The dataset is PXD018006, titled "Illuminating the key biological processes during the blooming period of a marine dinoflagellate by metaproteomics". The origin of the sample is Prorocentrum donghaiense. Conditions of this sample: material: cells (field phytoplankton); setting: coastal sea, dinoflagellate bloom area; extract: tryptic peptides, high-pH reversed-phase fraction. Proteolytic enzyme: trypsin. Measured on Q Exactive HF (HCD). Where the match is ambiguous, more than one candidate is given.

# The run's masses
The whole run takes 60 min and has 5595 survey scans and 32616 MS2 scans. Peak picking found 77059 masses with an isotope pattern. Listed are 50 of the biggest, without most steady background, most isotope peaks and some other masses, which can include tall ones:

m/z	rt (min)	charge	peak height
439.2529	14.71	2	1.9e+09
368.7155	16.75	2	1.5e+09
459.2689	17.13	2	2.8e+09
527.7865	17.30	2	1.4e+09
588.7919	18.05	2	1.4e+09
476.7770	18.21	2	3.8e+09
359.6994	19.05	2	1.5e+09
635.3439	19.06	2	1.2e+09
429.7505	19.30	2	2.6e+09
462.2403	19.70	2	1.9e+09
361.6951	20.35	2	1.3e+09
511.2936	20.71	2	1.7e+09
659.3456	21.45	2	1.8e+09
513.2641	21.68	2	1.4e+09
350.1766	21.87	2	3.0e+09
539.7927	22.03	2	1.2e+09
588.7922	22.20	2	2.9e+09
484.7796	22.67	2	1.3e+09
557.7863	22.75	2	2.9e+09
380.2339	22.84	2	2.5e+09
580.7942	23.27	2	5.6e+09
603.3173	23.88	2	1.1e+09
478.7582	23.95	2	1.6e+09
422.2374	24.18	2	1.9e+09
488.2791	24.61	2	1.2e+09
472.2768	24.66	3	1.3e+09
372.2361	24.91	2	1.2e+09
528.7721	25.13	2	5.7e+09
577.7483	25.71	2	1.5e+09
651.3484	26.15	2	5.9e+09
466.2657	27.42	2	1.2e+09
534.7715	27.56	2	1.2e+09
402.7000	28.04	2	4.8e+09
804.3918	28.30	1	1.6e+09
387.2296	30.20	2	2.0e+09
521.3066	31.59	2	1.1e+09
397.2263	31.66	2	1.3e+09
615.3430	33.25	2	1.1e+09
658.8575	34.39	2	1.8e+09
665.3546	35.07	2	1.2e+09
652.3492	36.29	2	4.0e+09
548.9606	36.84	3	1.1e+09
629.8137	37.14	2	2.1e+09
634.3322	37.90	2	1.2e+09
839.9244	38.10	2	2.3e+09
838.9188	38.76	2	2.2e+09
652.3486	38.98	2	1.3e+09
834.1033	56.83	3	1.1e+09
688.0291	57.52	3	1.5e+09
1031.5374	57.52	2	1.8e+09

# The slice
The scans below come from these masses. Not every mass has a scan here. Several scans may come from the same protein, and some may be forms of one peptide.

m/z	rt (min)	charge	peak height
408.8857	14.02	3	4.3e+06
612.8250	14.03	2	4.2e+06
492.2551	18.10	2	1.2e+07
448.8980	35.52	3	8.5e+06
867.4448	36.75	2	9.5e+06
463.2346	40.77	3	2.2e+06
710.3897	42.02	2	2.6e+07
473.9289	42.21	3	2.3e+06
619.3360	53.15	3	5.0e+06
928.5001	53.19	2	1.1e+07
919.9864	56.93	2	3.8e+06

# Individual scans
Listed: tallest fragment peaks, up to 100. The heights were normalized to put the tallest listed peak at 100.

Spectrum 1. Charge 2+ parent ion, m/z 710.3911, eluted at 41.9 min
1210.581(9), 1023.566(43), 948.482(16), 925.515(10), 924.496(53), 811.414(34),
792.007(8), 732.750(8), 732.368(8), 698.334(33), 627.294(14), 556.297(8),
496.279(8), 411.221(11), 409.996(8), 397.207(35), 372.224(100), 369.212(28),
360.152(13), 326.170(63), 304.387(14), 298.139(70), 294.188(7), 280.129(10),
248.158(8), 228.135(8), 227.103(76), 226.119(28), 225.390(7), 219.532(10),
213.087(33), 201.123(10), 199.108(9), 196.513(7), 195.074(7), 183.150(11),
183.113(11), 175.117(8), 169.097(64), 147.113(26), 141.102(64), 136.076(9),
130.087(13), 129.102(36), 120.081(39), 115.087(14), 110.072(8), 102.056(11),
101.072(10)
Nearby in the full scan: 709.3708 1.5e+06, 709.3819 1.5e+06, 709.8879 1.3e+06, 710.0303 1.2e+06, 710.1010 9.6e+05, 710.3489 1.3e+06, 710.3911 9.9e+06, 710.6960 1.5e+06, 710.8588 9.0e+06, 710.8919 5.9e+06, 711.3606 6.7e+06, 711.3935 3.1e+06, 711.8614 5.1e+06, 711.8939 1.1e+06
Fragment annotation: 227.103 is internal PE | 298.139 is b3 | 141.102 is a2 | 169.097 is b2 | 326.170 is internal PEV | 924.496 is y8 | 1023.566 is y9 | 129.102 is y1-H2O | 397.207 is b4 | 811.414 is y7 | 698.334 is y6 | 369.212 is a4 | 147.113 is y1 | 627.294 is y5 | 130.087 is y1-NH3 | 102.056 is imm. E | 411.221 is y3 | 280.129 is b3-H2O | 199.108 is internal PE-CO | 136.076 is imm. Y | 248.158 is y2 | 496.279 is b5
Plausible peptides: {"APEVVLLASEYTK": "almost certain, 99%"}
Source protein: Mitogen-activated protein kinase (PCOR1329_LOCUS51119, A0ABN9USA2, Prorocentrum cordatum)

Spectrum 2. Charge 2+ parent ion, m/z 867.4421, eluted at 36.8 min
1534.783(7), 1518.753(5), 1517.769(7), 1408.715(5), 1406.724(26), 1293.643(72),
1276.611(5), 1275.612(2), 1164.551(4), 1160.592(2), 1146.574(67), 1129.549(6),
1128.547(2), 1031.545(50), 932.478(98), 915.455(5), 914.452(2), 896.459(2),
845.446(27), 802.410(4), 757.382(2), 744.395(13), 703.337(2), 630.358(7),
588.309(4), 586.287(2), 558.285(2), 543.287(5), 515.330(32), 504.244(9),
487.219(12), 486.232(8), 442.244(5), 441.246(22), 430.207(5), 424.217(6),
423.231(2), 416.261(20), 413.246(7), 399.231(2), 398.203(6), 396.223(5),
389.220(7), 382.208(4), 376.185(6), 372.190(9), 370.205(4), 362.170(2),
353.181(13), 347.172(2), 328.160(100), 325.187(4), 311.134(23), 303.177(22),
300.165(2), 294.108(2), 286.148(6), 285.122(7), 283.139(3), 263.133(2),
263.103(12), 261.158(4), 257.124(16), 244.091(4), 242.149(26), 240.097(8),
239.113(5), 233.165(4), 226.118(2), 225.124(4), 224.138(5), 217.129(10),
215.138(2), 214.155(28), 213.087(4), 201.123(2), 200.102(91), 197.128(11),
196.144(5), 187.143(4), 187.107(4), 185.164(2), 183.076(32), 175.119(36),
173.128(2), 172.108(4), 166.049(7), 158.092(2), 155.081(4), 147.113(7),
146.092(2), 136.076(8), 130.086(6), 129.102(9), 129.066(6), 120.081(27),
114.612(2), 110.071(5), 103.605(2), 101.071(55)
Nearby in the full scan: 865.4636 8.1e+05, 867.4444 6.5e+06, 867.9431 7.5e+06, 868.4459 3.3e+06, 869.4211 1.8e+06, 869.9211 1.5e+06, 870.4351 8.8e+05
Fragment annotation: no ion series assigned
Plausible peptides: none found

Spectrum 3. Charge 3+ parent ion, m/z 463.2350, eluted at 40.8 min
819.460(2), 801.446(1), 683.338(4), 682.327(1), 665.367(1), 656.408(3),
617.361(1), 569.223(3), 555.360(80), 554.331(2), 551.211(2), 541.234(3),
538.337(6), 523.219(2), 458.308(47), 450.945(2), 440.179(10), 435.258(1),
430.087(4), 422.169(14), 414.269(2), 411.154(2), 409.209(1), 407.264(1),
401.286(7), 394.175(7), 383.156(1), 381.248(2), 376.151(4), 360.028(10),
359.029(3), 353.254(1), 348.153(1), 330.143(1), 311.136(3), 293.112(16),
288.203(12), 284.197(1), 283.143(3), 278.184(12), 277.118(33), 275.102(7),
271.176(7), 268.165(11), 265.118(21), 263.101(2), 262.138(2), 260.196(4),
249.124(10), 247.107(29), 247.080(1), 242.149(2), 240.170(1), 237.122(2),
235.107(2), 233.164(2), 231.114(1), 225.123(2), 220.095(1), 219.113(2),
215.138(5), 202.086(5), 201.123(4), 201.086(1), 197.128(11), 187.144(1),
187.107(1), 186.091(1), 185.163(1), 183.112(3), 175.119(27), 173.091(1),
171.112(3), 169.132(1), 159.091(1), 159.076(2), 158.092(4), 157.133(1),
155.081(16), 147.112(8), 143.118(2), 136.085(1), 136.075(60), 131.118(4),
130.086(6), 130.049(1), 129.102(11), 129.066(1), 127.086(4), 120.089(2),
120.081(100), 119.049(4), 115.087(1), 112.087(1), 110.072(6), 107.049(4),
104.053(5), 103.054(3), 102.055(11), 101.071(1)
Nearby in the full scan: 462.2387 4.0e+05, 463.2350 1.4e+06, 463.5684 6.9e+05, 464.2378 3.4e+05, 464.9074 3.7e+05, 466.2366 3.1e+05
Fragment annotation: no ion series assigned
Plausible peptides: unassigned

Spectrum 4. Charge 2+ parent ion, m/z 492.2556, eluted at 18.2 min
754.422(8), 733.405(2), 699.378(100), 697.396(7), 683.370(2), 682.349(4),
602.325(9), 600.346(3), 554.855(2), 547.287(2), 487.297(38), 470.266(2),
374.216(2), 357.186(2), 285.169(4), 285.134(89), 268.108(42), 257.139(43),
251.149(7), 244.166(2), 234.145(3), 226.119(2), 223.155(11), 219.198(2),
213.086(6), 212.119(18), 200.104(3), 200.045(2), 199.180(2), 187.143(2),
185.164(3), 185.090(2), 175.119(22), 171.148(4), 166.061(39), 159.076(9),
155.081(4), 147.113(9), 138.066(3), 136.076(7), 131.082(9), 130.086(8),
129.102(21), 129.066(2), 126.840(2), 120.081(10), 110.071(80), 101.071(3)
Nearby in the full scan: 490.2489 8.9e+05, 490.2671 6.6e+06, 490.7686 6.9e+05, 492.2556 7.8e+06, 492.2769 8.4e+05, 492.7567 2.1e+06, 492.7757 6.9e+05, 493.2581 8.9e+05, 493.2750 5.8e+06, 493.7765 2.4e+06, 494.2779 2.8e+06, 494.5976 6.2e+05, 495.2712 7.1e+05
Fragment annotation: 699.378 is y6 | 285.134 is b2 | 110.071 is imm. H | 257.139 is a2 | 487.297 is y4 | 175.119 is y1 | 120.081 is imm. F | 602.325 is y5 | 213.086 is internal PD | 682.349 is y6-NH3 | 285.169 is y2-H2O | 200.104 is internal AQ | 101.071 is imm. Q | 357.186 is y3-NH3 | 374.216 is y3
Plausible peptides: {"FHPDIAQR": "almost certain, 99%"}
Source protein: Mitogen-activated protein kinase (PCOR1329_LOCUS51119, A0ABN9USA2, Prorocentrum cordatum)

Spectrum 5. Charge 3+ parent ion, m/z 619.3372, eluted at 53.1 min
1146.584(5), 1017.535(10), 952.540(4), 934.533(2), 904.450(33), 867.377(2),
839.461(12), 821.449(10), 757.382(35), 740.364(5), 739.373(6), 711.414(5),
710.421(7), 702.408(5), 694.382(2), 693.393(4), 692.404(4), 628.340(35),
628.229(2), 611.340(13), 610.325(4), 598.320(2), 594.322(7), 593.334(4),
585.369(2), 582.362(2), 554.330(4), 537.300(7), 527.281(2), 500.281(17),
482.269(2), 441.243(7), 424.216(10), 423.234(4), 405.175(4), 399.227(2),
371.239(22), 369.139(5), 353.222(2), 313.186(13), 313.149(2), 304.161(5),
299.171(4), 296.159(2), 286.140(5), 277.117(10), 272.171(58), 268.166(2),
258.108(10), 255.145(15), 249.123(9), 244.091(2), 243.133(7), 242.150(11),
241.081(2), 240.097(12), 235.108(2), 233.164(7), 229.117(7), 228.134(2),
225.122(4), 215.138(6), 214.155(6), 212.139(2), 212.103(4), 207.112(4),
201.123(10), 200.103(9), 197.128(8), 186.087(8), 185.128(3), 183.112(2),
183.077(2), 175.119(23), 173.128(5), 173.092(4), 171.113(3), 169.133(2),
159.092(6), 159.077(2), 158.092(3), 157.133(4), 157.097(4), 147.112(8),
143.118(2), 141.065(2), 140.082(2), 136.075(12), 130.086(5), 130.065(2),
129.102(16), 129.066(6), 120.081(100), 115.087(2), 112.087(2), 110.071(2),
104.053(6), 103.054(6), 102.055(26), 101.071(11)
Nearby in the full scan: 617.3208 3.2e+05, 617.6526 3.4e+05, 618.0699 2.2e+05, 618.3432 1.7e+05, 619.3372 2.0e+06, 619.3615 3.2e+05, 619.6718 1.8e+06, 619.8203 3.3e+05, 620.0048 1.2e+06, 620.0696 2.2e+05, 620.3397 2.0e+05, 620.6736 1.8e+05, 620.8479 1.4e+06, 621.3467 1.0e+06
Fragment annotation: 120.081 is imm. F | 272.171 is y2 | 757.382 is y6 | 628.340 is y5 | 904.450 is y7 | 102.055 is imm. E | 175.119 is y1 | 371.239 is y3 | 500.281 is y4 | 129.102 is internal GV-CO | 255.145 is y2-NH3 | 313.186 is b3 | 240.097 is internal EQ-H2O | 839.461 is b8 | 101.071 is a1 | 242.150 is b2 | 258.108 is internal EQ | 1017.535 is y8 | 277.117 is internal FE | 821.449 is b8-H2O | 201.123 is internal VE-CO | 424.216 is b4-NH3 | 200.103 is internal AQ | 249.123 is internal FE-CO | 197.128 is internal VP | 710.421 is b7 | 594.322 is b6-NH3 | 229.117 is internal VE | 537.300 is b5-NH3 | 441.243 is b4 | 243.133 is internal EL | 215.138 is internal EL-CO | 739.373 is y6-H2O | 214.155 is a2 | 1146.584 is y9 | 286.140 is internal GVE | 554.330 is b5 | 593.334 is b6-H2O | 423.234 is b4-H2O | 693.393 is b7-NH3 | 299.171 is internal QLG | 952.540 is b9 | 692.404 is b7-H2O | 225.122 is b2-NH3 | 157.097 is internal GV | 157.133 is internal LA-CO | 610.325 is y5-H2O | 405.175 is internal FEQ | 158.092 is y1-NH3 | 171.113 is internal LG | 185.128 is internal LA | 143.118 is internal LG-CO | 296.159 is b3-NH3 | 112.087 is imm. R-NH3 | 934.533 is b9-H2O | 482.269 is y4-H2O | 169.133 is internal VP-CO
Plausible peptides: {"QLAQLGVELFEQEVPR": "almost certain, 99%"}
Source protein: Uncharacterized protein (PCOR1329_LOCUS68261, A0ABN9WPT9, Prorocentrum cordatum)

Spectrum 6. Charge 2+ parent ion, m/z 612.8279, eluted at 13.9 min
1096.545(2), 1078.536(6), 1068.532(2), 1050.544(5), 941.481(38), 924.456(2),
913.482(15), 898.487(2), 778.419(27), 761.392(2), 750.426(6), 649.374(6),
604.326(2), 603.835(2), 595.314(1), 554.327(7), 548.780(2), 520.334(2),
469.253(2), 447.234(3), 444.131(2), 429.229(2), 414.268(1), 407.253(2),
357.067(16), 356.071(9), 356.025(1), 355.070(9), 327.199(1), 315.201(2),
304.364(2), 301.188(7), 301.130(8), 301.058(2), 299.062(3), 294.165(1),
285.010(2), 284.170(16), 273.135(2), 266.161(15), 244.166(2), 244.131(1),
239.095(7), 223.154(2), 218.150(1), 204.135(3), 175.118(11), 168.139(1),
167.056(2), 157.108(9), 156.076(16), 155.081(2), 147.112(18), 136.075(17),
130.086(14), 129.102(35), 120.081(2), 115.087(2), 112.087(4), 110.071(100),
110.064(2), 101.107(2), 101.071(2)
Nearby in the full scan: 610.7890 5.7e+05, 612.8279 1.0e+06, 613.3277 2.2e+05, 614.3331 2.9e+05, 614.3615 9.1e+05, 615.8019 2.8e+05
Fragment annotation: 110.071 is imm. H | 941.481 is b7 | 129.102 is y1-H2O | 778.419 is b6 | 147.112 is y1 | 136.075 is imm. Y | 284.170 is y2 | 266.161 is y2-H2O | 913.482 is y7-H2O | 130.086 is y1-NH3 | 301.130 is internal YH | 649.374 is b5 | 750.426 is a6 | 1078.536 is b8 | 1050.544 is y8-H2O | 112.087 is imm. R-NH3 | 447.234 is y3 | 273.135 is internal YH-CO | 924.456 is b7-NH3 | 520.334 is b4 | 1068.532 is y8 | 761.392 is b6-NH3 | 407.253 is b3 | 101.107 is imm. K | 294.165 is b2
Plausible peptides: {"RHILEEYHK": "almost certain, 99%"}
Source protein: FAD/NAD(P)-binding domain-containing protein (PCOR1329_LOCUS173, A0ABN9PA78, Prorocentrum cordatum)

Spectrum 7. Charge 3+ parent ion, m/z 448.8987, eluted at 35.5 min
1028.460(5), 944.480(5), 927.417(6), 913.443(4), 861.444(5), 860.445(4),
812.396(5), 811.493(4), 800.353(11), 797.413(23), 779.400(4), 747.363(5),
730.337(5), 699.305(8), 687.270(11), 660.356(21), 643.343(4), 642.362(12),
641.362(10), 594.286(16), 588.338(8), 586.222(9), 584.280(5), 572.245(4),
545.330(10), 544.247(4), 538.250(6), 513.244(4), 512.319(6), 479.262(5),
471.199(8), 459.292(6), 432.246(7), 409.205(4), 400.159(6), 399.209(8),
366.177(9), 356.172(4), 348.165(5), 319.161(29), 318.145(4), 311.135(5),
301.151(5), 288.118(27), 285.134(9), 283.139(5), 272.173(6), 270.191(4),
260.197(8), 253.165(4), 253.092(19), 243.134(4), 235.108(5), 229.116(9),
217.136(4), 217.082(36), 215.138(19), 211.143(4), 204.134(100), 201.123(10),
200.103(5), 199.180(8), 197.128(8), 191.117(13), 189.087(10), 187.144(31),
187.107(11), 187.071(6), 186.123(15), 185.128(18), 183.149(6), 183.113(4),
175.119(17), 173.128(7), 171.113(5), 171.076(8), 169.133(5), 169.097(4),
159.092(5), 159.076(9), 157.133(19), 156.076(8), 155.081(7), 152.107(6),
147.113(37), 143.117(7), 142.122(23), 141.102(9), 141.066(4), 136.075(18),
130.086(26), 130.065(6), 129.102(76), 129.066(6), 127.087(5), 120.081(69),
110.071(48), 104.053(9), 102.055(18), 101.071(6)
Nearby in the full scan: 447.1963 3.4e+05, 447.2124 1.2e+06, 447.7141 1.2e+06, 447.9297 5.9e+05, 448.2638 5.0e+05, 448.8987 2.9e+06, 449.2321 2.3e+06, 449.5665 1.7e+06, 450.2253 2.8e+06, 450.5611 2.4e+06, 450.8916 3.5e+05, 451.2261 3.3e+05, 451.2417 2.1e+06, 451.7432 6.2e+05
Fragment annotation: 204.134 is y2 | 129.102 is y1-H2O | 120.081 is imm. F | 110.071 is imm. H | 147.113 is y1 | 187.144 is a2 | 319.161 is y3 | 288.118 is internal TDA | 130.086 is y1-NH3 | 797.413 is y7 | 660.356 is y6 | 215.138 is b2 | 186.123 is y2-H2O | 187.107 is y2-NH3 | 800.353 is b7 | 545.330 is y5 | 366.177 is internal HDL | 399.209 is y7(2+) | 197.128 is b2-H2O | 471.199 is internal DAFH | 432.246 is y4 | 400.159 is internal FHD | 479.262 is internal HDLI | 301.151 is y3-H2O | 944.480 is y8 | 779.400 is y7-H2O | 356.172 is internal AFH | 913.443 is b8 | 513.244 is internal FHDL
Plausible peptides: {"ITDAFHDLIDGK": "almost certain, 99%"}
Source protein: Mitogen-activated protein kinase (PCOR1329_LOCUS51119, A0ABN9USA2, Prorocentrum cordatum)

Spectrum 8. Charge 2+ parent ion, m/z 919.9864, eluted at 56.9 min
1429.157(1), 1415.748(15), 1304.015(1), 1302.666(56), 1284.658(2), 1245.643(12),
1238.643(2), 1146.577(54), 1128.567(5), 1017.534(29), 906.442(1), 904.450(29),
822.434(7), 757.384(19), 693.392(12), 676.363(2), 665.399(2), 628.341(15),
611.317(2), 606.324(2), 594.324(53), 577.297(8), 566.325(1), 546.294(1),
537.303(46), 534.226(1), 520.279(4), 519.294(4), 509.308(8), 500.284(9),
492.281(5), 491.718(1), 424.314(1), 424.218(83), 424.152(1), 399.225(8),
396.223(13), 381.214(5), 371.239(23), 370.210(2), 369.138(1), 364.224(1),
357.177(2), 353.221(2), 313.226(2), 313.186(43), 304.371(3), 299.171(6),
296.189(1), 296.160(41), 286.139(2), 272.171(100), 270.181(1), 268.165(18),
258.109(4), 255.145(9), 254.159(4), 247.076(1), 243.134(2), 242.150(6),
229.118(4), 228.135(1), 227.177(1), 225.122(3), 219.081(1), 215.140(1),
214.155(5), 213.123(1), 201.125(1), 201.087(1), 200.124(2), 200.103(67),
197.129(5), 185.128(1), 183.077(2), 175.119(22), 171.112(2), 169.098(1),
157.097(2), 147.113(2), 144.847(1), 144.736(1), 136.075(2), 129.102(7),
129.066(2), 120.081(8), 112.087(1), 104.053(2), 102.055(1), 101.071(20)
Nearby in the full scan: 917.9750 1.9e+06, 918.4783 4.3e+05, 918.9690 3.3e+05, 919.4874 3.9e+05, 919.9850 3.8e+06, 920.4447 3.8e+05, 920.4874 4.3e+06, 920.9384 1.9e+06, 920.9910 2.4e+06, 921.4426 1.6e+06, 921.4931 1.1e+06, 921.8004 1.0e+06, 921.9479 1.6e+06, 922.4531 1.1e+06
Relative to scan 5, this peptide measures about 17.03 Da lighter. Recurring here: scan 5's y2, y3, y4, y5, y6, y7, y8 and y9. Shifted by that mass: that scan's b2 to 225.122, b3 to 296.160, b4 to 424.218, b5 to 537.303, b7 to 693.392.
Fragment annotation: 272.171 is y2 | 424.218 is b4 | 200.103 is internal AQ | 1302.666 is y11 | 1146.577 is y9 | 594.324 is b6 | 537.303 is b5 | 313.186 is internal LAQ | 296.160 is b3 | 904.450 is y7 | 1017.534 is y8 | 371.239 is y3 | 175.119 is y1 | 101.071 is imm. Q | 757.384 is y6 | 268.165 is a3 | 628.341 is y5 | 1415.748 is y12 | 396.223 is a4 | 1245.643 is y10 | 693.392 is b7 | 500.284 is y4 | 255.145 is y2-NH3 | 120.081 is imm. F | 399.225 is internal LGVE | 577.297 is b6-NH3 | 509.308 is a5 | 129.102 is internal GV-CO | 822.434 is b8 | 299.171 is internal QLG | 242.150 is internal QL | 197.129 is a2 | 1128.567 is y9-H2O | 214.155 is internal QL-CO | 254.159 is y2-H2O | 520.279 is b5-NH3 | 258.109 is internal EQ | 229.118 is internal VE | 519.294 is b5-H2O | 225.122 is b2 | 243.134 is internal EL | 665.399 is a7 | 157.097 is internal GV | 286.139 is internal GVE | 1284.658 is y11-H2O | 171.112 is internal LG | 611.317 is y5-NH3 | 676.363 is b7-NH3 | 370.210 is internal AQLG | 357.177 is internal QEV | 215.140 is internal EL-CO | 270.181 is internal LGV | 566.325 is a6 | 112.087 is imm. R-NH3 | 185.128 is internal LA | 102.055 is imm. E | 201.125 is internal VE-CO
Plausible peptides: {"(pyro)-QLAQLGVELFEQEVPR": "almost certain, 99%"}
Source protein: Uncharacterized protein (PCOR1329_LOCUS68261, A0ABN9WPT9, Prorocentrum cordatum)

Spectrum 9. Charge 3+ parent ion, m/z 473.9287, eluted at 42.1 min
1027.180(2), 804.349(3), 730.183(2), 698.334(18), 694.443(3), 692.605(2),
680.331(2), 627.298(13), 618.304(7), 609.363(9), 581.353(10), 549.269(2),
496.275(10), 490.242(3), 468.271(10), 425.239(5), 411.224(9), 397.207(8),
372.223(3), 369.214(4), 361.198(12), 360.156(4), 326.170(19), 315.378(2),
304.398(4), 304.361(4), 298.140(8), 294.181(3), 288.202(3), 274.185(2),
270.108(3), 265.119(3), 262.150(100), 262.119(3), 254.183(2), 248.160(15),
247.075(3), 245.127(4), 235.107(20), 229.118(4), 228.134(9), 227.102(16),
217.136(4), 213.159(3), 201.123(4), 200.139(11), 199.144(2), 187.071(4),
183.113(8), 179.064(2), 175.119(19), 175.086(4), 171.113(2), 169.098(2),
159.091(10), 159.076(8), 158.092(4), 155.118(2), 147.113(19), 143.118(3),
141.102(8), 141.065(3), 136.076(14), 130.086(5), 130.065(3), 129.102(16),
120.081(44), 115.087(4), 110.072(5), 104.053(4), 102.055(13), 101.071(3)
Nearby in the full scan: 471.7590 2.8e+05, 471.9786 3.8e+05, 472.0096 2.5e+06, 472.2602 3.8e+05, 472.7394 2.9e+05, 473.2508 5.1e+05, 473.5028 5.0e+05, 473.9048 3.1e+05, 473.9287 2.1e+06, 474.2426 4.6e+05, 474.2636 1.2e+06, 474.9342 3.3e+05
Same neutral mass as scan 1, at another charge and at about the same time. Recurring here: that scan's b3, b4, b5, y1, y2, y3, y5 and y6.
Fragment annotation: 147.113 is y1 | 326.170 is internal PEV | 698.334 is y6 | 129.102 is y1-H2O | 248.160 is y2 | 136.076 is imm. Y | 102.055 is imm. E | 627.298 is y5 | 496.275 is b5 | 411.224 is y3 | 609.363 is b6 | 397.207 is b4 | 298.140 is b3 | 141.102 is a2 | 130.086 is y1-NH3 | 425.239 is internal PEVV | 369.214 is a4 | 680.331 is y6-H2O | 169.098 is b2
Plausible peptides: {"APEVVLLASEYTK": "almost certain, 99%"}
Source protein: Mitogen-activated protein kinase (PCOR1329_LOCUS51119, A0ABN9USA2, Prorocentrum cordatum)

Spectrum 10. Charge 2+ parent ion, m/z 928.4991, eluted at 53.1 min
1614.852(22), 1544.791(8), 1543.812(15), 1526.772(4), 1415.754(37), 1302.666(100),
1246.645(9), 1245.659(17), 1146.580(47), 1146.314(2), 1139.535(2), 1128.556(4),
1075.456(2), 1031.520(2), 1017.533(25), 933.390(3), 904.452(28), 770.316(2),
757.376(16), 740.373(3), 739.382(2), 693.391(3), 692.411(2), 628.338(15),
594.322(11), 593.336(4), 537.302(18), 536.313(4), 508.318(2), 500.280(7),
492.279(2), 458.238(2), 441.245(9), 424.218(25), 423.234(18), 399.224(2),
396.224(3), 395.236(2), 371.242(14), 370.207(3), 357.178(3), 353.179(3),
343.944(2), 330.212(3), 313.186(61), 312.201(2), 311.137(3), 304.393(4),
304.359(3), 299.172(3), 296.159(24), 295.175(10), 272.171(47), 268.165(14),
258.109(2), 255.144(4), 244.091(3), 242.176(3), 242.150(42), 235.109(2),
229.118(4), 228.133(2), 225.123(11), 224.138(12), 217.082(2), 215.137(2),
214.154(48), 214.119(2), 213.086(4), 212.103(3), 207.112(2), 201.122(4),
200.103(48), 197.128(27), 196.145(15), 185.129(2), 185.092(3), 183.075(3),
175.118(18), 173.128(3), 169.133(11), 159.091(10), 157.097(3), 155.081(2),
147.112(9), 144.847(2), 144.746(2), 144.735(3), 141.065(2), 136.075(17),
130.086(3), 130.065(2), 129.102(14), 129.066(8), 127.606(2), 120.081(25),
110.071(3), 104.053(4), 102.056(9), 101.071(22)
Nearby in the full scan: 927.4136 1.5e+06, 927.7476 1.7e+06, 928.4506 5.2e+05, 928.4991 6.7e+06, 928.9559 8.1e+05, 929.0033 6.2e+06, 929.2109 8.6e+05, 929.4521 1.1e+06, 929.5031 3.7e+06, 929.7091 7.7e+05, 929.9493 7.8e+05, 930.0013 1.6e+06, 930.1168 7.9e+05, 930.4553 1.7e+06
The same neutral mass as scan 5, in a different charge state and at about the same time. The peaks in common include scan 5's y2, y3, y4, y5, y6, y7, y8 and y9.
Fragment annotation: 1302.666 is y11 | 313.186 is b3 | 214.154 is a2 | 200.103 is internal AQ | 1146.580 is y9 | 272.171 is y2 | 242.150 is b2 | 1415.754 is y12 | 904.452 is y7 | 197.128 is internal VP | 424.218 is b4-NH3 | 1017.533 is y8 | 120.081 is imm. F | 296.159 is b3-NH3 | 1614.852 is y14 | 101.071 is a1 | 537.302 is b5-NH3 | 175.118 is y1 | 423.234 is b4-H2O | 1245.659 is y10 | 757.376 is y6 | 628.338 is y5 | 1543.812 is y13 | 371.242 is y3 | 129.102 is internal GV-CO | 224.138 is b2-H2O | 225.123 is b2-NH3 | 594.322 is b6-NH3 | 169.133 is internal VP-CO | 295.175 is b3-H2O | 102.056 is imm. E | 441.245 is b4 | 500.280 is y4 | 201.122 is internal VE-CO | 536.313 is b5-H2O | 593.336 is b6-H2O | 1526.772 is y13-NH3 | 229.118 is internal VE | 1128.556 is y9-H2O | 255.144 is y2-NH3 | 357.178 is internal QEV | 157.097 is internal GV | 370.207 is internal AQLG | 299.172 is internal QLG | 693.391 is b7-NH3 | 185.129 is internal LA | 692.411 is b7-H2O | 399.224 is internal LGVE | 258.109 is internal EQ | 739.382 is y6-H2O
Plausible peptides: {"QLAQLGVELFEQEVPR": "almost certain, 99%"}
Source protein: Uncharacterized protein (PCOR1329_LOCUS68261, A0ABN9WPT9, Prorocentrum cordatum)

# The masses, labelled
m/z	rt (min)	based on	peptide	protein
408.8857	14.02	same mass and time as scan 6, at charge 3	RHILEEYHK	FAD/NAD(P)-binding domain-containing protein (A0ABN9PA78)
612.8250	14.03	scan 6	RHILEEYHK	FAD/NAD(P)-binding domain-containing protein (A0ABN9PA78)
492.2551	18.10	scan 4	FHPDIAQR	Mitogen-activated protein kinase (A0ABN9USA2)
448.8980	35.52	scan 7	ITDAFHDLIDGK	Mitogen-activated protein kinase (A0ABN9USA2)
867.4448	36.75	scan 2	unknown	-
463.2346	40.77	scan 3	unknown	-
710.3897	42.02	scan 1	APEVVLLASEYTK	Mitogen-activated protein kinase (A0ABN9USA2)
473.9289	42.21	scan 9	APEVVLLASEYTK	Mitogen-activated protein kinase (A0ABN9USA2)
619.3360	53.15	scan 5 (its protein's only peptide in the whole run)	QLAQLGVELFEQEVPR	Uncharacterized protein (A0ABN9WPT9) (rests on one peptide)
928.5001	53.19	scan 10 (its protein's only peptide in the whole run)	QLAQLGVELFEQEVPR	Uncharacterized protein (A0ABN9WPT9) (rests on one peptide)
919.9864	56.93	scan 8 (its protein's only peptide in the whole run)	(pyro)-QLAQLGVELFEQEVPR	Uncharacterized protein (A0ABN9WPT9) (rests on one peptide)

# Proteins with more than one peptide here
- Scans 1, 4, 7 and 9: 3 peptides of Mitogen-activated protein kinase (PCOR1329_LOCUS51119, A0ABN9USA2, Prorocentrum cordatum). These scans cover residues 52-63, 191-203 and 351-358 of its 373 residues.